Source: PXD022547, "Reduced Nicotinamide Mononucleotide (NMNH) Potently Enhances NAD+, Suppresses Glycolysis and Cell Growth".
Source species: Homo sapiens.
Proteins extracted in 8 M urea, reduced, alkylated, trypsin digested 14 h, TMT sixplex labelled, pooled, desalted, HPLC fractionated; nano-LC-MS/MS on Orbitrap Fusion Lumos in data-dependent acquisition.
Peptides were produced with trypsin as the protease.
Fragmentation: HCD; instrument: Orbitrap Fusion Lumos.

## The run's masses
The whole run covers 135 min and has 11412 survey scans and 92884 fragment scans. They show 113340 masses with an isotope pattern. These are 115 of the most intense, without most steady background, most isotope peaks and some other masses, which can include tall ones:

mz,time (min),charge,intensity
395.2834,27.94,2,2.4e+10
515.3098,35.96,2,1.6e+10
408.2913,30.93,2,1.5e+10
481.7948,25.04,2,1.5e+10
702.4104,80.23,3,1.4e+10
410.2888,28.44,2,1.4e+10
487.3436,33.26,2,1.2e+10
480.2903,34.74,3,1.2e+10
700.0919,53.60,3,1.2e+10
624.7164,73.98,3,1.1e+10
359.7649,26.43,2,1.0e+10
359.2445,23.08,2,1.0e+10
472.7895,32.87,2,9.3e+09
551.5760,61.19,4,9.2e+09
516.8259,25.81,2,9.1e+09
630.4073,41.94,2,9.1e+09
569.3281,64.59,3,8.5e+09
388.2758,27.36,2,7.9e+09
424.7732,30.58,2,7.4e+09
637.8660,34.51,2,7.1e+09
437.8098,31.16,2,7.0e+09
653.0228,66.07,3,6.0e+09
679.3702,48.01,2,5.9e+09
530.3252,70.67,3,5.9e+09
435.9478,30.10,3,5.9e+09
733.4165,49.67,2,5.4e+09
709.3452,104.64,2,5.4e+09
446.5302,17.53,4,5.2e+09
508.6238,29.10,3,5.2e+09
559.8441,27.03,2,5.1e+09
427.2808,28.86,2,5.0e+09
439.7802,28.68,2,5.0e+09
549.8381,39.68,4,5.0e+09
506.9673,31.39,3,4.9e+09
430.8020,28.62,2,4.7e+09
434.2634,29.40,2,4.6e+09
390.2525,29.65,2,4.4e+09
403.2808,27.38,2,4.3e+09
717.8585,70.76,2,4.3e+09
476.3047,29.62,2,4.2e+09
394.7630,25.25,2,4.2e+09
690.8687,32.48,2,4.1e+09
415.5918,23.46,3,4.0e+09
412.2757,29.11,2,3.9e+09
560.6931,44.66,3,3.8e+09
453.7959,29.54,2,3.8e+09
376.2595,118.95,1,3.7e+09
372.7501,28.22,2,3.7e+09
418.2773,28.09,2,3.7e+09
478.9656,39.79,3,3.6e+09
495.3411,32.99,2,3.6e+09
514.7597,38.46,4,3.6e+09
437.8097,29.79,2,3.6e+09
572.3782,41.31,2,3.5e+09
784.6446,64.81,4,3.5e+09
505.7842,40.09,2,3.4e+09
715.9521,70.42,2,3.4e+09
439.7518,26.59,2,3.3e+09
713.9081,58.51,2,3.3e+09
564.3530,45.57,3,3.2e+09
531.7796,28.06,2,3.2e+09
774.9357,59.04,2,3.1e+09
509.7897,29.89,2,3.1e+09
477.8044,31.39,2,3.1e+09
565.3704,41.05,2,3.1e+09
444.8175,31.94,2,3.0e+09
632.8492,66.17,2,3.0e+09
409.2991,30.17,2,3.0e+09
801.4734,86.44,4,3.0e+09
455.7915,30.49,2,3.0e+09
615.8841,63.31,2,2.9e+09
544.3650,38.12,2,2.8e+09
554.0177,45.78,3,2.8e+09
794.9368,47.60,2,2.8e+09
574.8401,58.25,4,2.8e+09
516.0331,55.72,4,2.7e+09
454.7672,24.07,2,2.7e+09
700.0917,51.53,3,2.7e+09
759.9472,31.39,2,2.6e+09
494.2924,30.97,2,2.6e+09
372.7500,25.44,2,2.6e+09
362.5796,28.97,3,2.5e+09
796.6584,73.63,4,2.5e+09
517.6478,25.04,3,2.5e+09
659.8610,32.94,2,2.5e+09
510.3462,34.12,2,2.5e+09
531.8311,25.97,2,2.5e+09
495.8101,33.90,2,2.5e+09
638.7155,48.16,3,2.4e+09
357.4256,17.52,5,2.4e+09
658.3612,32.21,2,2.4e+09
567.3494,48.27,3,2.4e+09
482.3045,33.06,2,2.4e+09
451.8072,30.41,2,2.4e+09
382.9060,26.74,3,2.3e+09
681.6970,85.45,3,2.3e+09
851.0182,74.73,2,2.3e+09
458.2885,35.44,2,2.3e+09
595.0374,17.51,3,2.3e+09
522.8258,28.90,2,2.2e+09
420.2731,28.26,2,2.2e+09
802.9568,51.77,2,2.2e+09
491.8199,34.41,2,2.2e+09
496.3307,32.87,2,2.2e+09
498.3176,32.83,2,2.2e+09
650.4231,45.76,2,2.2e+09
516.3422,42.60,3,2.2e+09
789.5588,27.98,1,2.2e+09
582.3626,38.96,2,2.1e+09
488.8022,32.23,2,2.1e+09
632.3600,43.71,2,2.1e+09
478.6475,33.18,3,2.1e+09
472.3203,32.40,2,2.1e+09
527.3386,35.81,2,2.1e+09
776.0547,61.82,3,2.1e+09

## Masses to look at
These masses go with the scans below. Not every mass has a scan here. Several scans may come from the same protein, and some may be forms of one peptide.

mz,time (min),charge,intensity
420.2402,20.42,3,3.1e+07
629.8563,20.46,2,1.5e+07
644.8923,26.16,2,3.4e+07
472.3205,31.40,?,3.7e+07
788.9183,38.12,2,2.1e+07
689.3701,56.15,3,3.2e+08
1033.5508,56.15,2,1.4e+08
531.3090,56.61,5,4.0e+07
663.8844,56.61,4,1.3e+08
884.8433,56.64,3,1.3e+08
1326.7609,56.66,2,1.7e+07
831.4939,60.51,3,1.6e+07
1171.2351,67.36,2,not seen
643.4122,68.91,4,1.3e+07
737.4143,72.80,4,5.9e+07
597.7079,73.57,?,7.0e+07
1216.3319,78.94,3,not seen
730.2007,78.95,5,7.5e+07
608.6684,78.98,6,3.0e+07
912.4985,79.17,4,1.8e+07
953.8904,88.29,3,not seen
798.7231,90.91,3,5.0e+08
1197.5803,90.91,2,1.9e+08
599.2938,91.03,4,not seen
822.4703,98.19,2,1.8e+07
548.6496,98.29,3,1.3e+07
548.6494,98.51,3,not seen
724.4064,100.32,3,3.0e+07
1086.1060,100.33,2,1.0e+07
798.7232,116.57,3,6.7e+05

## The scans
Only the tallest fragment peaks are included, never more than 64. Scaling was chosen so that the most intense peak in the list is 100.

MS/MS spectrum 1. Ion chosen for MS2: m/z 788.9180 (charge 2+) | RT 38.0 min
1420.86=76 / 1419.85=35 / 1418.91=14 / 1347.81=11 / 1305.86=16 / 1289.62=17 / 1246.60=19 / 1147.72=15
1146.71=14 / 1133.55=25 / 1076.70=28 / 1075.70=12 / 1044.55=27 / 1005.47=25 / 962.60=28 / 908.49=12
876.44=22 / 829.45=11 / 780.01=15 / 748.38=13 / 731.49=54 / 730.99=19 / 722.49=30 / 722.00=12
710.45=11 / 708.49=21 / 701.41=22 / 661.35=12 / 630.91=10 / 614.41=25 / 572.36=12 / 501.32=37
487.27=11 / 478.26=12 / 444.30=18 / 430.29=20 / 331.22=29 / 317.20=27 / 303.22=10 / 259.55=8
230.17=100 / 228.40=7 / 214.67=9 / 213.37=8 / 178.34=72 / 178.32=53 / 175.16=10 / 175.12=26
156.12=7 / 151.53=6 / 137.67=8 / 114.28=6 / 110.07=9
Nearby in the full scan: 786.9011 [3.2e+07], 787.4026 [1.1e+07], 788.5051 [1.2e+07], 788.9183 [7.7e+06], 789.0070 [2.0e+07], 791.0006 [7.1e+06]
Ions assigned: y1 = 175.12 | tag ion = 230.17 | a1 = 303.22 | b1 = 331.22 | b2 = 444.30 | b3 = 572.36 | y6 = 661.35 | b4 = 701.41 | y7 = 748.38 | b5 = 829.45 | y8 = 876.44 | y9 = 1005.47 | b8 = 1044.55 | y10 = 1133.55 | y11 = 1246.60 | b10 = 1289.62
Top hit: (+229.16)-TLQEQSGAMNIR
Chance of being right: 99%

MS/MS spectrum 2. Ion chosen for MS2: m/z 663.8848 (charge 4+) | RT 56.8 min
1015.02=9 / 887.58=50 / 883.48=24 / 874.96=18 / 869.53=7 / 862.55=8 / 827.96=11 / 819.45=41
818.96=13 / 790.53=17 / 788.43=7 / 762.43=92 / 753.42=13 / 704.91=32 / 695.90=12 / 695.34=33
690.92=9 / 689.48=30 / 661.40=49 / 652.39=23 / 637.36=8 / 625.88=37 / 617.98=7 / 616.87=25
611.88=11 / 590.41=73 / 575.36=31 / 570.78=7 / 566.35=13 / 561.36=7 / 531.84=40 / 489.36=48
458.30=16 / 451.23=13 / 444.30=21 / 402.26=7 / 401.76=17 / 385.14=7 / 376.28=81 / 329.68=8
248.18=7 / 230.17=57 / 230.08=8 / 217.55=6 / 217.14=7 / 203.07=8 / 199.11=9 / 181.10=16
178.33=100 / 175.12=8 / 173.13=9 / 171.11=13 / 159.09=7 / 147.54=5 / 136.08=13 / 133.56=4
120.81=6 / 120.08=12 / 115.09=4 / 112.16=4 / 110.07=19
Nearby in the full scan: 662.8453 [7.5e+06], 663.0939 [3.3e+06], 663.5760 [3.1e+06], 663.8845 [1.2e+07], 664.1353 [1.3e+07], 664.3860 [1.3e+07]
Ions assigned: imm. F = 120.08 | internal PT-CO = 171.11 | internal PT-H2O = 181.10 | internal PT = 199.11 | internal SD = 203.07 | internal DN = 230.08 | tag ion = 230.17 | y1 = 376.28 | b3^2 = 401.76 | b4^2 = 458.30 | y2 = 489.36 | b5^2 = 531.84 | b6-H2O^2 = 566.35 | b6^2 = 575.36 | y3 = 590.41 | b7-H2O^2 = 616.87 | b7^2 = 625.88 | b8-H2O^2 = 652.39 | b8^2 = 661.40 | y4 = 689.48 | b9^2 = 704.91 | b10-H2O^2 = 753.42 | b10^2 = 762.43 | y5 = 790.53 | b11^2 = 819.45 | b12-NH3^2 = 874.96 | b12^2 = 883.48 | y6 = 887.58
Top hit: (+229.16)-K(+229.16)SQIFSTASDNQPTVTIK(+229.16)
Chance of being right: 99%

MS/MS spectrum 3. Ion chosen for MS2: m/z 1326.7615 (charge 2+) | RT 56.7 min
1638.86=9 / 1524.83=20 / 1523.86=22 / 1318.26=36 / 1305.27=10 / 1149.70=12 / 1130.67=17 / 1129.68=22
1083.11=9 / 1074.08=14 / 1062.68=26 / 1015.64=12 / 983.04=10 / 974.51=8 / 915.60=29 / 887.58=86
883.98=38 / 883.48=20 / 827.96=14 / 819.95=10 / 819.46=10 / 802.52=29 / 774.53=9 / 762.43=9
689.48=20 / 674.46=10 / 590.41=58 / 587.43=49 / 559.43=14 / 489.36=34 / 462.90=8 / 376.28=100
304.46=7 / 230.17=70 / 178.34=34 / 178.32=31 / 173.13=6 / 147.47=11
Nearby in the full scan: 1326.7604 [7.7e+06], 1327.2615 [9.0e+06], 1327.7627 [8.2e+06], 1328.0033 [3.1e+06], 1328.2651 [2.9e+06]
Same neutral mass as scan 2, in a different charge state and at about the same time. Shared peaks include scan 2's b10^2, b12^2, y1, y2, y3, y4 and y6.
Ions assigned: tag ion = 230.17 | y1 = 376.28 | y2 = 489.36 | a1 = 559.43 | b1 = 587.43 | y3 = 590.41 | b2 = 674.46 | y4 = 689.48 | b10^2 = 762.43 | a3 = 774.53 | b3 = 802.52 | b12^2 = 883.48 | b12^2 13C = 883.98 | y6 = 887.58 | b4 = 915.60 | y7 = 1015.64 | b5 = 1062.68 | b16-NH3^2 = 1074.08 | y8 = 1129.68 | b6 = 1149.70 | p-NH3^2 = 1318.26 | b10 = 1523.86
Top hit: (+229.16)-K(+229.16)SQIFSTASDNQPTVTIK(+229.16)
Chance of being right: 99%

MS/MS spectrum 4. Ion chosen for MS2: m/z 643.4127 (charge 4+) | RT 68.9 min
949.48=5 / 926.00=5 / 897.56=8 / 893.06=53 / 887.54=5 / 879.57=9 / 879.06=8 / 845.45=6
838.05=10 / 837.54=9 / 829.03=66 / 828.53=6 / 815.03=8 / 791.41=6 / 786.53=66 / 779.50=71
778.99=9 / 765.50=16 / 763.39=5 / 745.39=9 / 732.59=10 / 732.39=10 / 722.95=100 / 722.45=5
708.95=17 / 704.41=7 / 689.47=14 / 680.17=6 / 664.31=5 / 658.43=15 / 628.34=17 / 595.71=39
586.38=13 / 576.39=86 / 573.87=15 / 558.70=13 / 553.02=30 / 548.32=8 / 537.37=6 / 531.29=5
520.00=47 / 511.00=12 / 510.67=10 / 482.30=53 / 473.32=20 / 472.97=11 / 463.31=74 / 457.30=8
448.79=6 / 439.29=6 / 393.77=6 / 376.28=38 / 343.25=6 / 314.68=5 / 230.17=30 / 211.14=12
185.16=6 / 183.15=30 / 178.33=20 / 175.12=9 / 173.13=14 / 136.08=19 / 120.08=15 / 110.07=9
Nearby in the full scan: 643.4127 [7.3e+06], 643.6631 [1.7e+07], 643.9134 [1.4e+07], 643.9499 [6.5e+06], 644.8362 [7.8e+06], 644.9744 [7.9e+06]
Ions assigned: internal PI-CO = 183.15 | internal PI = 211.14 | tag ion = 230.17 | y1 = 376.28 | y5^2 = 393.77 | b5^3 = 439.29 | y6-H2O^2 = 448.79 | y2 = 463.31 | b6^3 = 482.30 | b7^3 = 520.00 | b3^2 = 537.37 | b8^3 = 553.02 | y3 = 576.39 | b9^3 = 595.71 | b5^2 = 658.43 | y4 = 689.47 | b6^2 = 722.95 | b7^2 = 779.50 | y5 = 786.53 | b8^2 = 829.03 | b9^2 = 893.06 | y6-NH3 = 897.56
Top hit: (+229.16)-K(+229.16)K(+229.16)ELEEIVQPIISK(+229.16)
Chance of being right: 99%

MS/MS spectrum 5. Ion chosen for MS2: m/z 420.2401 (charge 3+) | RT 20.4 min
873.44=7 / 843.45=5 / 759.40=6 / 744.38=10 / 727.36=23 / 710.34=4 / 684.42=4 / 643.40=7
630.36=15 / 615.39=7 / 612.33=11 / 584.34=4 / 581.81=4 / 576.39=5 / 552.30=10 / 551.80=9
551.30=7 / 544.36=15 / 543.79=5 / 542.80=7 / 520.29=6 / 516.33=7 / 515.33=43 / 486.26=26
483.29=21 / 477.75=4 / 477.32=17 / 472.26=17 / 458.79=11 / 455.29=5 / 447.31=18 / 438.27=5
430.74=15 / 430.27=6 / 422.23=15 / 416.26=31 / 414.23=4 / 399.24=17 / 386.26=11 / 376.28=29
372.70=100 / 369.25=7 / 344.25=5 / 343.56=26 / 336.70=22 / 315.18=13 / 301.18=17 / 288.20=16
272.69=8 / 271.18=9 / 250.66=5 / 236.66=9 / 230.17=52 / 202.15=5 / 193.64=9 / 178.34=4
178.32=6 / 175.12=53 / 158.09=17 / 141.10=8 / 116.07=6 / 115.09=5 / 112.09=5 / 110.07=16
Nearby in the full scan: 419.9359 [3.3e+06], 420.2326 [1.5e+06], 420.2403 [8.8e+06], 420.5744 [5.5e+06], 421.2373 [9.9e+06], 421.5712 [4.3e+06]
Ions assigned: imm. R-NH3 = 112.09 | y1-NH3 = 158.09 | y1 = 175.12 | b1^2 = 193.64 | tag ion = 230.17 | b2^2 = 250.66 | y2-NH3 = 271.18 | y2 = 288.20 | b3^2 = 315.18 | b4^2 = 372.70 | y3-NH3 = 399.24 | p-H2O^3 = 414.23 | y3 = 416.26 | b5^2 = 422.23 | b6-NH3^2 = 477.75 | b2-NH3 = 483.29 | b6^2 = 486.26 | y4 = 515.33 | b7^2 = 542.80 | b3-NH3 = 612.33 | y5 = 630.36 | b4-NH3 = 727.36 | b4 = 744.38 | y6 = 759.40 | b5 = 843.45 | y7 = 873.44
Top hit: (+229.16)-RNEDVQLR
Chance of being right: 99%

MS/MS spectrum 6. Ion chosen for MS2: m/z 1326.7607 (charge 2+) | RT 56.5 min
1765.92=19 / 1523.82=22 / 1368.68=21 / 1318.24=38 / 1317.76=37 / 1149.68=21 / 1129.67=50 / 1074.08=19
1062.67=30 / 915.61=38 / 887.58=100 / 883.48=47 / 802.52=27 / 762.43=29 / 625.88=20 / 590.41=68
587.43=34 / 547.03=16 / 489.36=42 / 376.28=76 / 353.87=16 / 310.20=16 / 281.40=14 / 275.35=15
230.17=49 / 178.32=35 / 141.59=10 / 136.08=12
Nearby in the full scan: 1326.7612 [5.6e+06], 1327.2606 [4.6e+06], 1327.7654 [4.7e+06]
Same precursor as scan 3 and at about the same time. Recurring here: that scan's b5, b10^2, b12^2, y1, y2, y3, y6 and y8.
Ions assigned: tag ion = 230.17 | y1 = 376.28 | y2 = 489.36 | b1 = 587.43 | y3 = 590.41 | b10^2 = 762.43 | b3 = 802.52 | b12^2 = 883.48 | y6 = 887.58 | b4 = 915.61 | b5 = 1062.67 | b16-NH3^2 = 1074.08 | y8 = 1129.67 | p-H2O^2 = 1317.76 | p-NH3^2 = 1318.24 | b10 = 1523.82 | b12 = 1765.92
Top hit: (+229.16)-K(+229.16)SQIFSTASDNQPTVTIK(+229.16)
Chance of being right: 99%

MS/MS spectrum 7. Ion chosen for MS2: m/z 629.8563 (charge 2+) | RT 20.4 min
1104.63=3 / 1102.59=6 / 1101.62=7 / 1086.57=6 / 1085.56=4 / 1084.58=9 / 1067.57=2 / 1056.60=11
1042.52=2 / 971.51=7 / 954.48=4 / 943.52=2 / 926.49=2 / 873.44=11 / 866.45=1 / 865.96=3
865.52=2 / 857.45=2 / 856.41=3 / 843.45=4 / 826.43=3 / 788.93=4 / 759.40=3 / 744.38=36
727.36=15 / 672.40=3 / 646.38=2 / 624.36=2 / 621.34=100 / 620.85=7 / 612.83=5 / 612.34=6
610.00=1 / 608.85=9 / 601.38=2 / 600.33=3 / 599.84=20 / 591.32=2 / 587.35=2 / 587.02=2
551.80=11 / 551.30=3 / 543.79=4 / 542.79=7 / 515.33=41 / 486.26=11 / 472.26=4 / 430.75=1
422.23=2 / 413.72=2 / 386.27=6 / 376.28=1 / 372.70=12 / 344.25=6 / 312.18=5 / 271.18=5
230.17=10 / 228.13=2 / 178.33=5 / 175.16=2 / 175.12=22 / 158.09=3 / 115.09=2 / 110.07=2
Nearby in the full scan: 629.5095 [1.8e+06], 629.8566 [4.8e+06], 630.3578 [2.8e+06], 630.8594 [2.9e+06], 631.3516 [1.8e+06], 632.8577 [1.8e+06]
Same neutral mass as scan 5, at another charge and at about the same time. The peaks in common include scan 5's b5, b5^2, b6^2, b7^2, y1, y4, y6 and y7.
Ions assigned: y1-NH3 = 158.09 | y1 = 175.12 | internal VQ = 228.13 | tag ion = 230.17 | y2-NH3 = 271.18 | b4^2 = 372.70 | b1 = 386.27 | b5-NH3^2 = 413.72 | b5^2 = 422.23 | b6^2 = 486.26 | y4 = 515.33 | b7^2 = 542.79 | b3-NH3 = 612.34 | p-H2O^2 = 620.85 | p-NH3^2 = 621.34 | b4-NH3 = 727.36 | b4 = 744.38 | y6 = 759.40 | b5-NH3 = 826.43 | b5 = 843.45 | y7-NH3 = 856.41 | y7 = 873.44 | a6 = 943.52 | b6-NH3 = 954.48 | b6 = 971.51 | a7 = 1056.60 | b7-NH3 = 1067.57 | b7 = 1084.58
Top hit: (+229.16)-RNEDVQLR
Chance of being right: 98%

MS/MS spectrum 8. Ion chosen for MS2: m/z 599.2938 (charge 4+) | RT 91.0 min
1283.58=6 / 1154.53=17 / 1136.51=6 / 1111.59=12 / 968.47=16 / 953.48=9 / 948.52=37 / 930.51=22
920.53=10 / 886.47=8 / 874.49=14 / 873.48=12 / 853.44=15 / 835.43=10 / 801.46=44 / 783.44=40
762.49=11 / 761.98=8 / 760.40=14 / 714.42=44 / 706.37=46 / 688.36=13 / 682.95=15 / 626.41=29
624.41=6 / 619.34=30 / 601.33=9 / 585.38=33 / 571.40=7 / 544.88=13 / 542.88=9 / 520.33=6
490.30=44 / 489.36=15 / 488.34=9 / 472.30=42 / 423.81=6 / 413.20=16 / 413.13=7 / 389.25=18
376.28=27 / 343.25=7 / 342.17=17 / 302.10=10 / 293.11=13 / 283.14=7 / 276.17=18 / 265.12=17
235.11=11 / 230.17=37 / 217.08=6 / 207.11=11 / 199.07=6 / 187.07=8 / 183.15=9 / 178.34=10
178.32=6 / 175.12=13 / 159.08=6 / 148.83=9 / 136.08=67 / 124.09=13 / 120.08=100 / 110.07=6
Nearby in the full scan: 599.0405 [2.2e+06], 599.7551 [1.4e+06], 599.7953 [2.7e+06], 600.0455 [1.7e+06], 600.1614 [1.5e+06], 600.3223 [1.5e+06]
Ions assigned: imm. F = 120.08 | imm. Y = 136.08 | internal EG-CO = 159.08 | y1 = 175.12 | internal EG = 187.07 | internal ES-H2O = 199.07 | internal SF-CO = 207.11 | internal ES = 217.08 | tag ion = 230.17 | internal SF = 235.11 | internal YE-CO = 265.12 | y2 = 276.17 | internal YE = 293.11 | internal GED = 302.10 | b1 = 343.25 | y3 = 389.25 | b2 = 472.30 | y4 = 490.30 | b3 = 585.38 | y5-H2O = 601.33 | y5 = 619.34 | y6-H2O = 688.36 | y6 = 706.37 | b4 = 714.42 | b5-H2O = 783.44 | b5 = 801.46 | y7-H2O = 835.43 | y7 = 853.44 | a6 = 920.53 | b6-H2O = 930.51 | b6 = 948.52 | y8 = 968.47 | b7 = 1111.59 | y10-H2O = 1136.51 | y10 = 1154.53 | y11 = 1283.58
Top hit: (+229.16)-IEIESFYEGEDFSETLTR
Chance of being right: 99%

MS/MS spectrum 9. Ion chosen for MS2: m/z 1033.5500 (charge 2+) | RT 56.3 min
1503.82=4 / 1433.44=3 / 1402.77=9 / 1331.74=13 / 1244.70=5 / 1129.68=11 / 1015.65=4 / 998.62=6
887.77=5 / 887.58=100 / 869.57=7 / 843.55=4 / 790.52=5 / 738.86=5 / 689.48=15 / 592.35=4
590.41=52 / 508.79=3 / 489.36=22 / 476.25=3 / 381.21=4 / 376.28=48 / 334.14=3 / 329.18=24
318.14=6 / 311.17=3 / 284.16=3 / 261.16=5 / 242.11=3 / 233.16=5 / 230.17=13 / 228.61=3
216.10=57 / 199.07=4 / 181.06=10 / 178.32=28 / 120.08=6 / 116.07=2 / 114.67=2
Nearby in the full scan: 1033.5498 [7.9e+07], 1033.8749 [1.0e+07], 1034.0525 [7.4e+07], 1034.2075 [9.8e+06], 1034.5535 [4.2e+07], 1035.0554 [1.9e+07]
Against scan 6, this peptide measures about 586.42 Da lighter. The peaks in common include scan 6's y1, y2, y3, y6 and y8. Shifted by that mass: that scan's b3 to 216.10 (b2 here), b4 to 329.18 (b3 here), b5 to 476.25 (b4 here).
Ions assigned: imm. F = 120.08 | b2-NH3 = 199.07 | b2 = 216.10 | tag ion = 230.17 | internal IF-CO = 233.16 | internal IF = 261.16 | b3-H2O = 311.17 | b3 = 329.18 | y1 = 376.28 | b4 = 476.25 | y2 = 489.36 | y3 = 590.41 | y4 = 689.48 | y5 = 790.52 | y6-H2O = 869.57 | y6 = 887.58 | y7-NH3 = 998.62 | y8 = 1129.68 | y9 = 1244.70 | y10 = 1331.74 | y11 = 1402.77 | y12 = 1503.82
Top hit: SQIFSTASDNQPTVTIK(+229.16)
Chance of being right: 99%

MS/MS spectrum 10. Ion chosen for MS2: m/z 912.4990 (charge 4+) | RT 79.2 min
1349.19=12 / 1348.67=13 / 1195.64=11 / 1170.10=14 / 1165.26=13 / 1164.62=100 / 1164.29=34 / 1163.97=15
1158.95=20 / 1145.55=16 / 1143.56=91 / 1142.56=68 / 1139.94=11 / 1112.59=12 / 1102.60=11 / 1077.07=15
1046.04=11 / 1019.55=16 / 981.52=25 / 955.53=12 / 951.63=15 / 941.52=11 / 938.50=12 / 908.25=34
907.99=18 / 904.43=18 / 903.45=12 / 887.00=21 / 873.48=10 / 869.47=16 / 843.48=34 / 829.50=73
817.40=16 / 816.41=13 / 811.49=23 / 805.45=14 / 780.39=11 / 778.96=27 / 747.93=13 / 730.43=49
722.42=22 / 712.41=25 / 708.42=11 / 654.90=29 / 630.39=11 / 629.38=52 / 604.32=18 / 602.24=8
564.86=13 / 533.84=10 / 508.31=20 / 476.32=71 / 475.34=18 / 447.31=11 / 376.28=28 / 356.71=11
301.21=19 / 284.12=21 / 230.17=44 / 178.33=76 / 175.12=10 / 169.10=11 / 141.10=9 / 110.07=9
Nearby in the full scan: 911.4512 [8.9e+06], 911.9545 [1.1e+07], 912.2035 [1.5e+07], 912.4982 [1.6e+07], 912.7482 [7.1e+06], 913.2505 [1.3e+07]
Ions assigned: imm. H = 110.07 | tag ion = 230.17 | b1 = 301.21 | y1 = 376.28 | y2 = 447.31 | y4^2 = 476.32 | b5^2 = 508.31 | y5^2 = 533.84 | b6^2 = 564.86 | b7^2 = 629.38 | y7^2 = 654.90 | y8^2 = 712.41 | b8^2 = 722.42 | y9^2 = 747.93 | b9^2 = 778.96 | b16^3 = 780.39 | y10^2 = 805.45 | b10^2 = 843.48 | y11^2 = 869.47 | b11^2 = 887.00 | p-H2O^4 = 907.99 | p-NH3^4 = 908.25 | y4 = 951.63 | b12^2 = 955.53 | y13^2 = 981.52 | b13^2 = 1019.55 | y14^2 = 1046.04 | b14^2 = 1077.07 | y15^2 = 1102.60 | b15^2 = 1112.59 | b16^2 = 1170.10 | y16^2 = 1195.64 | b19^2 = 1348.67
Top hit: (+229.16)-AVEEK(+229.16)IEWLESHQDADIEDFK(+229.16)AK(+229.16)
Chance of being right: 99%

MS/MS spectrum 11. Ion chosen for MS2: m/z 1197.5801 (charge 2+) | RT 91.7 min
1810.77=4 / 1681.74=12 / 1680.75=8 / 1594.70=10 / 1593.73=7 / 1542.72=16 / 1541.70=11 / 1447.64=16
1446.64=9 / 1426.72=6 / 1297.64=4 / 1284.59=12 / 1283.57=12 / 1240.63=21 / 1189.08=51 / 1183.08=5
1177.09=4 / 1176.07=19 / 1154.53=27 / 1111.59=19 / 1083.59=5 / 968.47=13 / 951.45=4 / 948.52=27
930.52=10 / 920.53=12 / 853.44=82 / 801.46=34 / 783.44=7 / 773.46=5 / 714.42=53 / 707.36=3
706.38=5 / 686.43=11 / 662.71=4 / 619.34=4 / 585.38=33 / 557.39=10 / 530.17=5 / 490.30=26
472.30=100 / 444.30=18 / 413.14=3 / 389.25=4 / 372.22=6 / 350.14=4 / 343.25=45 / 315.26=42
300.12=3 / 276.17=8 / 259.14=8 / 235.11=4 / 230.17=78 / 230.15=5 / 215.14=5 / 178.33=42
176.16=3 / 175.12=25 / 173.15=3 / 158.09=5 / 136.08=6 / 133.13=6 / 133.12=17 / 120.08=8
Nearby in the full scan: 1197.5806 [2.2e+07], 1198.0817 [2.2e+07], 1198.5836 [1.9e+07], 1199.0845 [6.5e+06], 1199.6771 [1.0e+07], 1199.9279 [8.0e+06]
Same neutral mass as scan 8, at another charge. Recurring here: that scan's y3, y4, y5, y6, y7, y8, y10 and y11.
Ions assigned: imm. F = 120.08 | imm. Y = 136.08 | y1-NH3 = 158.09 | y1 = 175.12 | internal TL = 215.14 | tag ion = 230.17 | internal SF = 235.11 | y2-NH3 = 259.14 | y2 = 276.17 | a1 = 315.26 | b1 = 343.25 | internal YEG = 350.14 | y3-NH3 = 372.22 | y3 = 389.25 | a2 = 444.30 | b2 = 472.30 | y4 = 490.30 | a3 = 557.39 | b3 = 585.38 | y5 = 619.34 | a4 = 686.43 | y6 = 706.38 | b4 = 714.42 | a5 = 773.46 | b5-H2O = 783.44 | b5 = 801.46 | y7 = 853.44 | a6 = 920.53 | b6-H2O = 930.52 | b6 = 948.52 | y8-NH3 = 951.45 | y8 = 968.47 | a7 = 1083.59 | b7 = 1111.59 | y10 = 1154.53 | p-NH3^2 = 1189.08 | b8 = 1240.63 | y11 = 1283.57 | b9 = 1297.64 | y12 = 1446.64 | y12 13C = 1447.64 | b11 = 1541.70 | y14 = 1680.75 | y14 13C = 1681.74
Top hit: (+229.16)-IEIESFYEGEDFSETLTR
Chance of being right: 99%

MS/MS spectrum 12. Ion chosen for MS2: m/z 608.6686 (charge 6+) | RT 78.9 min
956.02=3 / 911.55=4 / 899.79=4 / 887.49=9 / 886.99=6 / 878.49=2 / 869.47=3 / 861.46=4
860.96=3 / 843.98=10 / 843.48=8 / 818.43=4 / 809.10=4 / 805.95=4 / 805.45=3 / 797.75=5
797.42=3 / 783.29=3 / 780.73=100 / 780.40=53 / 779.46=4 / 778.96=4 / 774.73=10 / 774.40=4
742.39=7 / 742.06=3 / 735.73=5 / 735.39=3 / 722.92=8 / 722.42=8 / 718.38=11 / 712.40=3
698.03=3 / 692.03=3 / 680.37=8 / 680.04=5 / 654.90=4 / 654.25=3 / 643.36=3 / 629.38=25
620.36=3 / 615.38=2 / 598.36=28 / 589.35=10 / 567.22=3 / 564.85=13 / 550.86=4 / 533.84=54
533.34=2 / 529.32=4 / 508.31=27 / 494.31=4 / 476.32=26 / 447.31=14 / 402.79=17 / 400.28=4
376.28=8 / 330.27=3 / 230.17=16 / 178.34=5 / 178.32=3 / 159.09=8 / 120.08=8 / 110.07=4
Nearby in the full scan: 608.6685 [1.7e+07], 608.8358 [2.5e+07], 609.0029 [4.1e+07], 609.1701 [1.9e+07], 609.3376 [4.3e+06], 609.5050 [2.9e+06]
Same neutral mass as scan 10, at another charge and at about the same time. The peaks in common include scan 10's b16^3, y1, y2, y4^2, y5^2, y7^2, y10^2 and y11^2.
Ions assigned: imm. H = 110.07 | imm. F = 120.08 | imm. W = 159.09 | tag ion = 230.17 | y1 = 376.28 | b2 = 400.28 | y3^2 = 402.79 | y2 = 447.31 | y4^2 = 476.32 | b5^2 = 508.31 | b3 = 529.32 | y5^2 = 533.84 | b6^2 = 564.85 | y6-H2O^2 = 589.35 | y6^2 = 598.36 | b7^2 = 629.38 | y7^2 = 654.90 | b13^3 = 680.04 | b13^3 13C = 680.37 | b14^3 = 718.38 | b8^2 = 722.42 | b8^2 13C = 722.92 | y15^3 = 735.39 | y15^3 13C = 735.73 | b15^3 = 742.06 | b15^3 13C = 742.39 | b9^2 = 778.96 | b9^2 13C = 779.46 | b16^3 = 780.40 | b16^3 13C = 780.73 | y16^3 = 797.42 | y16^3 13C = 797.75 | y10^2 = 805.45 | y10^2 13C = 805.95 | b10^2 = 843.48 | b10^2 13C = 843.98 | y11-NH3^2 = 860.96 | y11-NH3^2 13C = 861.46 | y11^2 = 869.47 | b11-NH3^2 = 878.49 | b11^2 = 886.99 | b11^2 13C = 887.49
Top hit: (+229.16)-AVEEK(+229.16)IEWLESHQDADIEDFK(+229.16)AK(+229.16)
Chance of being right: 99%

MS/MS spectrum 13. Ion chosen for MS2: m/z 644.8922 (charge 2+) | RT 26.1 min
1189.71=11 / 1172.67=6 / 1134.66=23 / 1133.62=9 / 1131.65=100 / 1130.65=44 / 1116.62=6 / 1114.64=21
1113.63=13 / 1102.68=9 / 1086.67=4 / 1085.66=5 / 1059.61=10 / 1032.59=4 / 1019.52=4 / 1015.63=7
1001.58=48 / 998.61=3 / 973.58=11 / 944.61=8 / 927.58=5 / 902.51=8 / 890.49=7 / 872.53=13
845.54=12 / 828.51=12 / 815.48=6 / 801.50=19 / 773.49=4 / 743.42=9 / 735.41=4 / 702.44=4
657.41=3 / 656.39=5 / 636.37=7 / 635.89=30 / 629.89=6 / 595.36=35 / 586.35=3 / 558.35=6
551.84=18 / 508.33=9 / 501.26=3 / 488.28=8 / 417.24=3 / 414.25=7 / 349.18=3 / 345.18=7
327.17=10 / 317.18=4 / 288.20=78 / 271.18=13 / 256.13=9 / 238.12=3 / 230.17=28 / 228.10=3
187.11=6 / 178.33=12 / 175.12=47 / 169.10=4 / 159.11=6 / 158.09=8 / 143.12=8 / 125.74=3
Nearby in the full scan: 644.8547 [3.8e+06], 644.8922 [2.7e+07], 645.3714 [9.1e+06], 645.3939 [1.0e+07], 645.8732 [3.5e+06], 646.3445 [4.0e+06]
Ions assigned: y1-NH3 = 158.09 | a2 = 159.11 | b2-H2O = 169.10 | y1 = 175.12 | b2 = 187.11 | tag ion = 230.17 | b3-H2O = 256.13 | y2-NH3 = 271.18 | y2 = 288.20 | a4 = 317.18 | b4-H2O = 327.17 | b4 = 345.18 | y3 = 417.24 | y4 = 488.28 | y7^2 = 508.33 | y8^2 = 551.84 | internal K(+229.16)AE = 558.35 | y9-H2O^2 = 586.35 | y9^2 = 595.36 | p-H2O^2 = 635.89 | internal VK(+229.16)AE = 657.41 | b6 = 801.50 | y5-NH3 = 828.51 | y5 = 845.54 | b7 = 872.53 | y6-NH3 = 927.58 | y6 = 944.61 | a8 = 973.58 | y7-NH3 = 998.61 | b8 = 1001.58 | y8-NH3 = 1085.66 | y8 = 1102.68 | y9-NH3 = 1172.67 | y9 = 1189.71
Top hit: VSSAVK(+229.16)AELR
Chance of being right: 99%

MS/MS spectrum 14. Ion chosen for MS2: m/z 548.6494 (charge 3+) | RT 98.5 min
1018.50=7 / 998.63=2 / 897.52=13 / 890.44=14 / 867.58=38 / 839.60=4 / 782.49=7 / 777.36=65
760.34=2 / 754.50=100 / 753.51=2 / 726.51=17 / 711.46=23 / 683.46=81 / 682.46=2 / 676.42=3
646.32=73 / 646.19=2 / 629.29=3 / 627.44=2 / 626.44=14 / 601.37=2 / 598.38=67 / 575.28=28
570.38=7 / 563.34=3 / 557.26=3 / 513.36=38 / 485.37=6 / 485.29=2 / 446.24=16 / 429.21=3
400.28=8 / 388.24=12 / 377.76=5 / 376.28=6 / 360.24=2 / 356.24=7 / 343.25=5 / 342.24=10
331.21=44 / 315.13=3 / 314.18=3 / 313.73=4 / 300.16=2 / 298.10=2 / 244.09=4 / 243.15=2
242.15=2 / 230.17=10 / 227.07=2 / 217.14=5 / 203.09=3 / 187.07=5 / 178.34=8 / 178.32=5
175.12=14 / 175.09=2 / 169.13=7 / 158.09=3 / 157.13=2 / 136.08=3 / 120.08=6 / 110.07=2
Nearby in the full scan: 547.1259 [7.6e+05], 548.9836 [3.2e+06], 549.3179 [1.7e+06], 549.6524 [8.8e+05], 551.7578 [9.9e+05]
Ions assigned: y1-NH3 = 158.09 | internal MA-CO = 175.09 | y1 = 175.12 | internal MA = 203.09 | tag ion = 230.17 | internal LGA = 242.15 | y3-NH3 = 314.18 | y3 = 331.21 | b1 = 343.25 | b2 = 400.28 | y4-NH3 = 429.21 | y4 = 446.24 | a3 = 485.37 | b3 = 513.36 | y5-H2O = 557.26 | y5 = 575.28 | b4 = 626.44 | y6-NH3 = 629.29 | y6 = 646.32 | b5 = 683.46 | a6 = 726.51 | b6 = 754.50 | y7 = 777.36 | a7 = 839.60 | b7 = 867.58 | y8 = 890.44 | b8 = 998.63 | y10 = 1018.50
Top hit: (+229.16)-LGLLGALMAEDGVR
Chance of being right: 99%

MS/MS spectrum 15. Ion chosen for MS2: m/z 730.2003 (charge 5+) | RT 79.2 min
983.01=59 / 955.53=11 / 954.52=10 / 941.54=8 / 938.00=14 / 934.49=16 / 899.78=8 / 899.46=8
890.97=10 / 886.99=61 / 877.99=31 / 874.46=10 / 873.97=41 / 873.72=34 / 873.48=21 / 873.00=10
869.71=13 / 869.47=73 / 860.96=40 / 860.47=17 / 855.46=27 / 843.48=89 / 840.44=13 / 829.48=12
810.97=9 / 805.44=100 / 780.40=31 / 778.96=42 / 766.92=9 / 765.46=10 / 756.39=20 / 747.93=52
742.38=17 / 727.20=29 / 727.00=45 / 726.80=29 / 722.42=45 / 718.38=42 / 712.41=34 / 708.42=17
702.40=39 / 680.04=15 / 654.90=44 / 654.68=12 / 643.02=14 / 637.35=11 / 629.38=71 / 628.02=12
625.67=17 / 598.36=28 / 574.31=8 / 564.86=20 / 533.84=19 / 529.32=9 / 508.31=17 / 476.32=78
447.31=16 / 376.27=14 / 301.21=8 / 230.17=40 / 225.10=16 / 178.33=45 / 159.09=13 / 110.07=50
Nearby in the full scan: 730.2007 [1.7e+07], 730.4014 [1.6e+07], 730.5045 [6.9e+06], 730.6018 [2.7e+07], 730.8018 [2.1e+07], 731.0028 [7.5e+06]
Same neutral mass as scan 10, at another charge and at about the same time. The peaks in common include scan 10's y2, y4^2, y5^2, y7^2, y8^2, y9^2, y10^2 and y11^2.
Ions assigned: imm. H = 110.07 | imm. W = 159.09 | internal SH = 225.10 | tag ion = 230.17 | b1 = 301.21 | y1 = 376.27 | y2 = 447.31 | y4^2 = 476.32 | b5^2 = 508.31 | b3 = 529.32 | y5^2 = 533.84 | b6^2 = 564.86 | y6^2 = 598.36 | y12^3 = 625.67 | b7^2 = 629.38 | b12^3 = 637.35 | y13^3 = 654.68 | y7^2 = 654.90 | b13^3 = 680.04 | y8^2 = 712.41 | b14^3 = 718.38 | b8^2 = 722.42 | p-NH3^5 = 726.80 | p-NH3^5 13C = 727.00 | p-NH3^5 13C2 = 727.20 | y9^2 = 747.93 | b9^2 = 778.96 | b16^3 = 780.40 | y10^2 = 805.44 | b10^2 = 843.48 | y11-H2O^2 = 860.47 | y11-NH3^2 = 860.96 | y11^2 = 869.47 | b11-H2O^2 = 877.99 | b11^2 = 886.99 | b19^3 = 899.46 | y12^2 = 938.00 | b12^2 = 955.53
Top hit: (+229.16)-AVEEK(+229.16)IEWLESHQDADIEDFK(+229.16)AK(+229.16)
Chance of being right: 99%

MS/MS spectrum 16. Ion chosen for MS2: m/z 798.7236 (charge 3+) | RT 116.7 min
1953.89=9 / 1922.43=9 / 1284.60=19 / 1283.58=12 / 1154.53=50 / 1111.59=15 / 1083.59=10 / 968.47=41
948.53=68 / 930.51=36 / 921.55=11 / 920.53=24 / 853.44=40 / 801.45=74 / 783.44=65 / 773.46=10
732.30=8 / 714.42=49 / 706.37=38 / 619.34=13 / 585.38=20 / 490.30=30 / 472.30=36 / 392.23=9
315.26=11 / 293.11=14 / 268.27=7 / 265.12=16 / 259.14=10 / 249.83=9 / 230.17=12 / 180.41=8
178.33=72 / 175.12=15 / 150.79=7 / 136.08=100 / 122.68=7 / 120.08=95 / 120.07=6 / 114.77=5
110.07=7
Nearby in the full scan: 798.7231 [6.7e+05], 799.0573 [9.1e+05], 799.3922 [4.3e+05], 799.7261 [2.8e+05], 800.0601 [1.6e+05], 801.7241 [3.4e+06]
Same neutral mass as scan 8, at another charge, but 26 min later. Recurring here: that scan's y1, y4, y5, y6, y7, y8, y10 and y11.
Ions assigned: imm. F = 120.08 | imm. Y = 136.08 | y1 = 175.12 | tag ion = 230.17 | y2-NH3 = 259.14 | internal YE-CO = 265.12 | internal YE = 293.11 | a1 = 315.26 | b2 = 472.30 | y4 = 490.30 | b3 = 585.38 | y5 = 619.34 | y6 = 706.37 | b4 = 714.42 | a5 = 773.46 | b5-H2O = 783.44 | b5 = 801.45 | y7 = 853.44 | a6 = 920.53 | b6-H2O = 930.51 | b6 = 948.53 | y8 = 968.47 | a7 = 1083.59 | b7 = 1111.59 | y10 = 1154.53 | y11 = 1283.58
Top hit: (+229.16)-IEIESFYEGEDFSETLTR
Chance of being right: 99%

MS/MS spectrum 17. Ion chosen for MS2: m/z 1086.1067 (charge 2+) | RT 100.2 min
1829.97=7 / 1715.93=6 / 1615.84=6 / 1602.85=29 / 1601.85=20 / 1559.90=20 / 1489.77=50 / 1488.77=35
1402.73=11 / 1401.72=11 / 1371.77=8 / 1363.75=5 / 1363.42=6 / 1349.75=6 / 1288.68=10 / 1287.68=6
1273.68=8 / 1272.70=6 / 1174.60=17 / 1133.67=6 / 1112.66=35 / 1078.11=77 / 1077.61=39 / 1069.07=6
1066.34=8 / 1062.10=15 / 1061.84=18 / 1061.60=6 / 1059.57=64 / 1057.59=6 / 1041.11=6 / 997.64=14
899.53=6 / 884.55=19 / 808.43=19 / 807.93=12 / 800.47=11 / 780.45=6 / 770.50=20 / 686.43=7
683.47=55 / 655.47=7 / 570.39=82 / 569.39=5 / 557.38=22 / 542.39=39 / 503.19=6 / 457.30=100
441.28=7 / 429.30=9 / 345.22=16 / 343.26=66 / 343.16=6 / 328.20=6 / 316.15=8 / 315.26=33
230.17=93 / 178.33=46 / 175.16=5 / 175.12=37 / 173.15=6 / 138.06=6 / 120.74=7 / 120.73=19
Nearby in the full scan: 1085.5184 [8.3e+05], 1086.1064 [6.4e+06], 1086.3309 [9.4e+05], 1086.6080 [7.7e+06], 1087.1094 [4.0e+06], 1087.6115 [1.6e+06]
Ions assigned: y1 = 175.12 | tag ion = 230.17 | a1 = 315.26 | y3-NH3 = 328.20 | internal NLD = 343.16 | b1 = 343.26 | y3 = 345.22 | a2 = 429.30 | y4-NH3 = 441.28 | b2 = 457.30 | internal NLDC(+57.02) = 503.19 | a3 = 542.39 | y5 = 557.38 | b3 = 570.39 | a4 = 655.47 | b4 = 683.47 | y6 = 686.43 | b5 = 770.50 | y7 = 800.47 | b6 = 884.55 | y8 = 899.53 | b7 = 997.64 | y9 = 1059.57 | p-NH3^2 = 1077.61 | p-NH3^2 13C = 1078.11 | b8 = 1112.66 | y10 = 1174.60 | b9 = 1272.70 | y11 = 1287.68 | b10 = 1371.77 | y12 = 1401.72 | y12 13C = 1402.73 | y13 = 1488.77 | y13 13C = 1489.77 | y14 = 1601.85 | y14 13C = 1602.85
Top hit: (+229.16)-LNIISNLDC(+57.02)VNEVIGIR
Chance of being right: 99%

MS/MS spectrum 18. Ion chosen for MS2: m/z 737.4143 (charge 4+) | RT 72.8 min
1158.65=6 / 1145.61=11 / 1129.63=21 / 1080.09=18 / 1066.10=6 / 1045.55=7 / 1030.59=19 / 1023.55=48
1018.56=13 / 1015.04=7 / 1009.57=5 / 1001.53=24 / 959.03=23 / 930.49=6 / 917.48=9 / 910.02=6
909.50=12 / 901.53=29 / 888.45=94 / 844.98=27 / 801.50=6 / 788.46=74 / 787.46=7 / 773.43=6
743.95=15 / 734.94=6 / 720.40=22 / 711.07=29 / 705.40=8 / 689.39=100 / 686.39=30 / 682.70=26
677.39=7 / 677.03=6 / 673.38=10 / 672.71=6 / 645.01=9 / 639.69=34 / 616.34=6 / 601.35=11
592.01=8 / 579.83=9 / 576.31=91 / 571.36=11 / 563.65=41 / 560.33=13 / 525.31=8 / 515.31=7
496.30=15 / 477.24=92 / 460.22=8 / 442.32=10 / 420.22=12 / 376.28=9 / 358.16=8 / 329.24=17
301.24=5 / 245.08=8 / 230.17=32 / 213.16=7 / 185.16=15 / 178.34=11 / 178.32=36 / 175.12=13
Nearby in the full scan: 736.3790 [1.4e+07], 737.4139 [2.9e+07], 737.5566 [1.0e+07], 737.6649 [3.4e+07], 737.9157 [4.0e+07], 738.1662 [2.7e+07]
Ions assigned: y1 = 175.12 | a2 = 185.16 | b2 = 213.16 | tag ion = 230.17 | internal ED = 245.08 | internal LED = 358.16 | y4 = 420.22 | y5-NH3 = 460.22 | y5 = 477.24 | b9^3 = 496.30 | b10^3 = 525.31 | internal K(+229.16)SD = 560.33 | b11^3 = 563.65 | y6 = 576.31 | b12^3 = 601.35 | b13^3 = 639.69 | b14^3 = 682.70 | y7 = 689.39 | b15^3 = 720.40 | b9-H2O^2 = 734.94 | b9^2 = 743.95 | b10^2 = 787.46 | y8 = 788.46 | b11^2 = 844.98 | y9 = 901.53 | y15^2 = 909.50 | b13^2 = 959.03 | b14-NH3^2 = 1015.04 | b14^2 = 1023.55 | y10 = 1030.59 | b15^2 = 1080.09 | b8 = 1129.63 | y11 = 1145.61
Top hit: VLEDSDLK(+229.16)K(+229.16)SDIDEIVLVGGSTR
Chance of being right: 99%

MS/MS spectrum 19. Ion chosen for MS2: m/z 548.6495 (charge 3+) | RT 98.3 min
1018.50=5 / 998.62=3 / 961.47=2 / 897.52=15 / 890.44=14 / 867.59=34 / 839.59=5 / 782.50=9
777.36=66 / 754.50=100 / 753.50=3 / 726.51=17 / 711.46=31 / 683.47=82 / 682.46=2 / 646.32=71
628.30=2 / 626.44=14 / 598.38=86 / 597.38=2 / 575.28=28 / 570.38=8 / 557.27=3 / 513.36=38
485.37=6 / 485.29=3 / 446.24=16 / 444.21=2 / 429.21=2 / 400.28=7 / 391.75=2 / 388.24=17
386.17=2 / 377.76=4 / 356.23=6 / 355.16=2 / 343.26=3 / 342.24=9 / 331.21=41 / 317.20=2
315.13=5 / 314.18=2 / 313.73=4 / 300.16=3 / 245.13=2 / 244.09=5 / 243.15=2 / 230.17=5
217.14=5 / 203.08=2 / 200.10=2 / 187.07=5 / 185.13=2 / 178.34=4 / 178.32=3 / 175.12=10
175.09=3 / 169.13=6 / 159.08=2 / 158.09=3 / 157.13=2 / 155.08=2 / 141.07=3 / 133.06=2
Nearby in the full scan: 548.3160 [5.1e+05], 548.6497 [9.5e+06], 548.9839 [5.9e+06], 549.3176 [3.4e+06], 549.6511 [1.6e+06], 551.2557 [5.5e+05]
Same precursor as scan 14 and at about the same time. Shared peaks include scan 14's y1, y3, y4, y5, y6, y7, y8 and y10.
Ions assigned: internal AL-CO = 157.13 | y1-NH3 = 158.09 | internal MA-CO = 175.09 | y1 = 175.12 | internal AL = 185.13 | internal MA = 203.08 | internal LM-CO = 217.14 | tag ion = 230.17 | internal LM = 245.13 | y3-NH3 = 314.18 | y3 = 331.21 | b1 = 343.26 | b2 = 400.28 | y4-NH3 = 429.21 | y4 = 446.24 | a3 = 485.37 | b3 = 513.36 | y5-H2O = 557.27 | y5 = 575.28 | b4 = 626.44 | y6-H2O = 628.30 | y6 = 646.32 | b5 = 683.47 | a6 = 726.51 | b6 = 754.50 | y7 = 777.36 | a7 = 839.59 | b7 = 867.59 | y8 = 890.44 | y9 = 961.47 | b8 = 998.62 | y10 = 1018.50
Top hit: (+229.16)-LGLLGALMAEDGVR
Chance of being right: 99%

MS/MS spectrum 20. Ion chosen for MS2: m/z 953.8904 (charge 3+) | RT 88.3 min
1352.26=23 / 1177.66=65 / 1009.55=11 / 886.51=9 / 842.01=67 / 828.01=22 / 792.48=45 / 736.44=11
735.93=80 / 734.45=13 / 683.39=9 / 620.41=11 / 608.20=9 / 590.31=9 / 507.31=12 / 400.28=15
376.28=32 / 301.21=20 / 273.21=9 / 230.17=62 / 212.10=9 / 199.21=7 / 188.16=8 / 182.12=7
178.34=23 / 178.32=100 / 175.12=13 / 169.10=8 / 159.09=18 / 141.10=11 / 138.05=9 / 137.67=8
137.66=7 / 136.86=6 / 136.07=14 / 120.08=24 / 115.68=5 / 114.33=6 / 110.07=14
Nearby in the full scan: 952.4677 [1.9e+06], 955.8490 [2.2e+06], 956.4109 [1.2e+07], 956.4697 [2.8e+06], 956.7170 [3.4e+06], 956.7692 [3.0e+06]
Ions assigned: imm. F = 120.08 | internal PA-CO = 141.10 | internal PA = 169.10 | tag ion = 230.17 | a1 = 273.21 | b1 = 301.21 | y1 = 376.28 | b2 = 400.28 | y2 = 507.31 | y3 = 620.41 | b5 = 683.39 | y4 = 734.45 | b10^2 = 735.93 | b11^2 = 792.48 | b12^2 = 842.01 | y6 = 1009.55 | y8 = 1177.66
Top hit: (+229.16)-AVGPEITK(+229.16)TDLVPAFQNLMK(+229.16)
Chance of being right: 99%

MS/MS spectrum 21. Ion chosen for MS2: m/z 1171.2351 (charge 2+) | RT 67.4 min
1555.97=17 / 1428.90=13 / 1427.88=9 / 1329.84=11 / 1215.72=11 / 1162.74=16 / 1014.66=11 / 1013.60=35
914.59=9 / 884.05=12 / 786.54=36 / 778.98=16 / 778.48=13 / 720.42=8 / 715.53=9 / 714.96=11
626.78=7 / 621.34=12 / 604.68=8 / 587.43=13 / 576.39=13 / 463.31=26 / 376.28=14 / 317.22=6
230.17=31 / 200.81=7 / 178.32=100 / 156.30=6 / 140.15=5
Compared with scan 4, the neutral mass is about 229.17 Da lighter. The peaks in common include scan 4's y1, y2, y3 and y5. Moved by the same mass, divided by the ion's charge: scan 4's b9^2 to 778.48.
Ions assigned: tag ion = 230.17 | y1 = 376.28 | y2 = 463.31 | y3 = 576.39 | b2 = 715.53 | b9^2 = 778.48 | b9^2 13C = 778.98 | y5 = 786.54 | y6 = 914.59 | p-NH3^2 = 1162.74 | b6 = 1215.72 | b8 = 1427.88 | b9 = 1555.97
Top hit: (+229.16)-KK(+229.16)ELEEIVQPIISK(+229.16)
Chance of being right: 60%
Other candidates: K(+229.16)K(+229.16)ELEEIVQPIISK(+229.16) - 35%
Localization is not certain.

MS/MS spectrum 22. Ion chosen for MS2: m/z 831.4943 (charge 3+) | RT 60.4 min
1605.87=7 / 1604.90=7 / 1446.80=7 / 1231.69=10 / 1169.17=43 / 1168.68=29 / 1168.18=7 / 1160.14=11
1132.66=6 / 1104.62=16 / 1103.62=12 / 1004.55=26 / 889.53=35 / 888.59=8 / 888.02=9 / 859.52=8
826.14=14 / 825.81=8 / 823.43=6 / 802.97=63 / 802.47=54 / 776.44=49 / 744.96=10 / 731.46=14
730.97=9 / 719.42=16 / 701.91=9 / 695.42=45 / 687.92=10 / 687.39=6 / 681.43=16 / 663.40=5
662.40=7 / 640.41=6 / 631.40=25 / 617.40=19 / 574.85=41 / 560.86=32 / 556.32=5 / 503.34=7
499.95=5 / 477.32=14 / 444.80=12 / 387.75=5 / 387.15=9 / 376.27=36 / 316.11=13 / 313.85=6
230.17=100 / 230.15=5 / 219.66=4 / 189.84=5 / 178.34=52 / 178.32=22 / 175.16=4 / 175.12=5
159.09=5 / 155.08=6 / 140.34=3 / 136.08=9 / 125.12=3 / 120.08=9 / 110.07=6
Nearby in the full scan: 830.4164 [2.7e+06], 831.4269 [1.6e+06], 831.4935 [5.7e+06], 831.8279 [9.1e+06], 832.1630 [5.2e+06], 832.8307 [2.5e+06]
Ions assigned: imm. Y = 136.08 | tag ion = 230.17 | y1 = 376.27 | b3^2 = 444.80 | y2 = 477.32 | a2 = 503.34 | b5^2 = 574.85 | b6^2 = 631.40 | y4 = 662.40 | b7^2 = 695.42 | y5 = 719.42 | b8^2 = 744.96 | y6 = 776.44 | b9^2 = 802.47 | b9^2 13C = 802.97 | p-NH3^3 = 825.81 | p-NH3^3 13C = 826.14 | b3 = 888.59 | y7 = 889.53 | y8 = 1004.55 | y9 = 1103.62 | y9 13C = 1104.62 | y10 = 1231.69 | y13 = 1604.90
Top hit: (+229.16)-K(+72.02)TK(+229.16)PYIQVDIGGGQTK(+229.16)
Chance of being right: 75%
Other candidates: something unlisted - 25%

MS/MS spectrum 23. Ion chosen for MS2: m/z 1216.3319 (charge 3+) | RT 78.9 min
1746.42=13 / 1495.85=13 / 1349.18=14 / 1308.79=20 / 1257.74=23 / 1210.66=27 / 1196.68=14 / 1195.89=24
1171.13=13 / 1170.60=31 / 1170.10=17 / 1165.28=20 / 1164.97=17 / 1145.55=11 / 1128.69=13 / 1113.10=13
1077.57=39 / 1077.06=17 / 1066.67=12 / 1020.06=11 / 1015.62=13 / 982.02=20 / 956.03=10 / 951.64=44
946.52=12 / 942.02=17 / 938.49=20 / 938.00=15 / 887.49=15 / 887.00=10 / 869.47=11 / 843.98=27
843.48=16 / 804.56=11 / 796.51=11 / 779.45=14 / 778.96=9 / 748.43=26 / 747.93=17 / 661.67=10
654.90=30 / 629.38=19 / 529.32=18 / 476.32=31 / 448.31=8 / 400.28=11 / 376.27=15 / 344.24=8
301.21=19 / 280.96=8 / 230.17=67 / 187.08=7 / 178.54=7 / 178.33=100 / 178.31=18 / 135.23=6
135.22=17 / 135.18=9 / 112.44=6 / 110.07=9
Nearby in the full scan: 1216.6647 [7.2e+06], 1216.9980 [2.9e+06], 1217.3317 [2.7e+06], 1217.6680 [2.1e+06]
The same neutral mass as scan 12, in a different charge state and at about the same time. Shared peaks include that scan's b7^2, b9^2, b10^2, b11^2, y1, y4^2, y7^2 and y11^2.
Ions assigned: imm. H = 110.07 | tag ion = 230.17 | b1 = 301.21 | y1 = 376.27 | b2 = 400.28 | y4^2 = 476.32 | b3 = 529.32 | b7^2 = 629.38 | y7^2 = 654.90 | y9^2 = 747.93 | y9^2 13C = 748.43 | b9^2 = 778.96 | y3 = 804.56 | b10^2 = 843.48 | b10^2 13C = 843.98 | y11^2 = 869.47 | b11^2 = 887.00 | y12^2 = 938.00 | b12-H2O^2 = 946.52 | y4 = 951.64 | b5 = 1015.62 | y5 = 1066.67 | b14^2 = 1077.06 | b14^2 13C = 1077.57 | b6 = 1128.69 | b16^2 = 1170.10 | b16^2 13C = 1170.60 | p-NH3^3 = 1210.66 | b7 = 1257.74 | y7 = 1308.79
Top hit: (+229.16)-AVEEK(+229.16)IEWLESHQDADIEDFK(+229.16)AK(+229.16)
Chance of being right: 99%

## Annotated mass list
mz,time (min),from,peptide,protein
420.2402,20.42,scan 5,(+229.16)-RNEDVQLR,PPP2R1A (or a close relative)
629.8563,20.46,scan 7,(+229.16)-RNEDVQLR,PPP2R1A (or a close relative)
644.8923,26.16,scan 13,VSSAVK(+229.16)AELR,PPP2R1A
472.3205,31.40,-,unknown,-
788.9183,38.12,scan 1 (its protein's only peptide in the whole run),(+229.16)-TLQEQSGAMNIR,VPS52 (rests on one peptide)
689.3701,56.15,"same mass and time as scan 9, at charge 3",SQIFSTASDNQPTVTIK(+229.16),HSPA5
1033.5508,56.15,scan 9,SQIFSTASDNQPTVTIK(+229.16),HSPA5
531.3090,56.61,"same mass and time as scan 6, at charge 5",(+229.16)-K(+229.16)SQIFSTASDNQPTVTIK(+229.16),HSPA5
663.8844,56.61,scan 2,(+229.16)-K(+229.16)SQIFSTASDNQPTVTIK(+229.16),HSPA5
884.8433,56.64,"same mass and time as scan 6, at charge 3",(+229.16)-K(+229.16)SQIFSTASDNQPTVTIK(+229.16),HSPA5
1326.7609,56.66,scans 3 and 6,(+229.16)-K(+229.16)SQIFSTASDNQPTVTIK(+229.16),HSPA5
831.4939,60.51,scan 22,(+229.16)-K(+72.02)TK(+229.16)PYIQVDIGGGQTK(+229.16) (uncertain),"HSPA5, if the peptide is right"
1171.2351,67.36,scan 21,(+229.16)-KK(+229.16)ELEEIVQPIISK(+229.16) (site uncertain),HSPA5
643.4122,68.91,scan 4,(+229.16)-K(+229.16)K(+229.16)ELEEIVQPIISK(+229.16),HSPA5
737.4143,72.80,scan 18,VLEDSDLK(+229.16)K(+229.16)SDIDEIVLVGGSTR,HSPA5
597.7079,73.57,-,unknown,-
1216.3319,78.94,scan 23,(+229.16)-AVEEK(+229.16)IEWLESHQDADIEDFK(+229.16)AK(+229.16),HSPA5
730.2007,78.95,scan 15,(+229.16)-AVEEK(+229.16)IEWLESHQDADIEDFK(+229.16)AK(+229.16),HSPA5
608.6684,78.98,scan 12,(+229.16)-AVEEK(+229.16)IEWLESHQDADIEDFK(+229.16)AK(+229.16),HSPA5
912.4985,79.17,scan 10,(+229.16)-AVEEK(+229.16)IEWLESHQDADIEDFK(+229.16)AK(+229.16),HSPA5
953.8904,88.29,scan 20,(+229.16)-AVGPEITK(+229.16)TDLVPAFQNLMK(+229.16),PPP2R1A
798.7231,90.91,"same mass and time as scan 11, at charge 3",(+229.16)-IEIESFYEGEDFSETLTR,HSPA5
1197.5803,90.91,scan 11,(+229.16)-IEIESFYEGEDFSETLTR,HSPA5
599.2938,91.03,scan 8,(+229.16)-IEIESFYEGEDFSETLTR,HSPA5
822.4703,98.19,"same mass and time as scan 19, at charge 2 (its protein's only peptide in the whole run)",(+229.16)-LGLLGALMAEDGVR,SENP3 (rests on one peptide)
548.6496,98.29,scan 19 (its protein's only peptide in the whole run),(+229.16)-LGLLGALMAEDGVR,SENP3 (rests on one peptide)
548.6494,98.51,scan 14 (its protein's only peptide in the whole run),(+229.16)-LGLLGALMAEDGVR,SENP3 (rests on one peptide)
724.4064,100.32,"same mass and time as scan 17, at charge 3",(+229.16)-LNIISNLDC(+57.02)VNEVIGIR,PPP2R1A (or a close relative)
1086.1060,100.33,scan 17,(+229.16)-LNIISNLDC(+57.02)VNEVIGIR,PPP2R1A (or a close relative)
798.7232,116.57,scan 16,(+229.16)-IEIESFYEGEDFSETLTR,HSPA5

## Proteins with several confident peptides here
- Scans 2, 3, 4, 6, 8, 9, 10, 11, 12, 15, 16, 18, 21 and 23: 6 peptides of Endoplasmic reticulum chaperone BiP (HSPA5, P11021). These scans cover residues 307-324, 345-367, 447-464 and 597-633 of its 654 residues. Scan 22 may belong here too.
- Scans 5, 7, 13, 17 and 20: 4 peptides of Serine/threonine-protein phosphatase 2A 65 kDa regulatory subunit A alpha isoform (PPP2R1A, P30153). These scans cover residues 21-28, 158-167, 273-292 and 382-398 of its 589 residues. 2 of the peptides could also come from a close relative.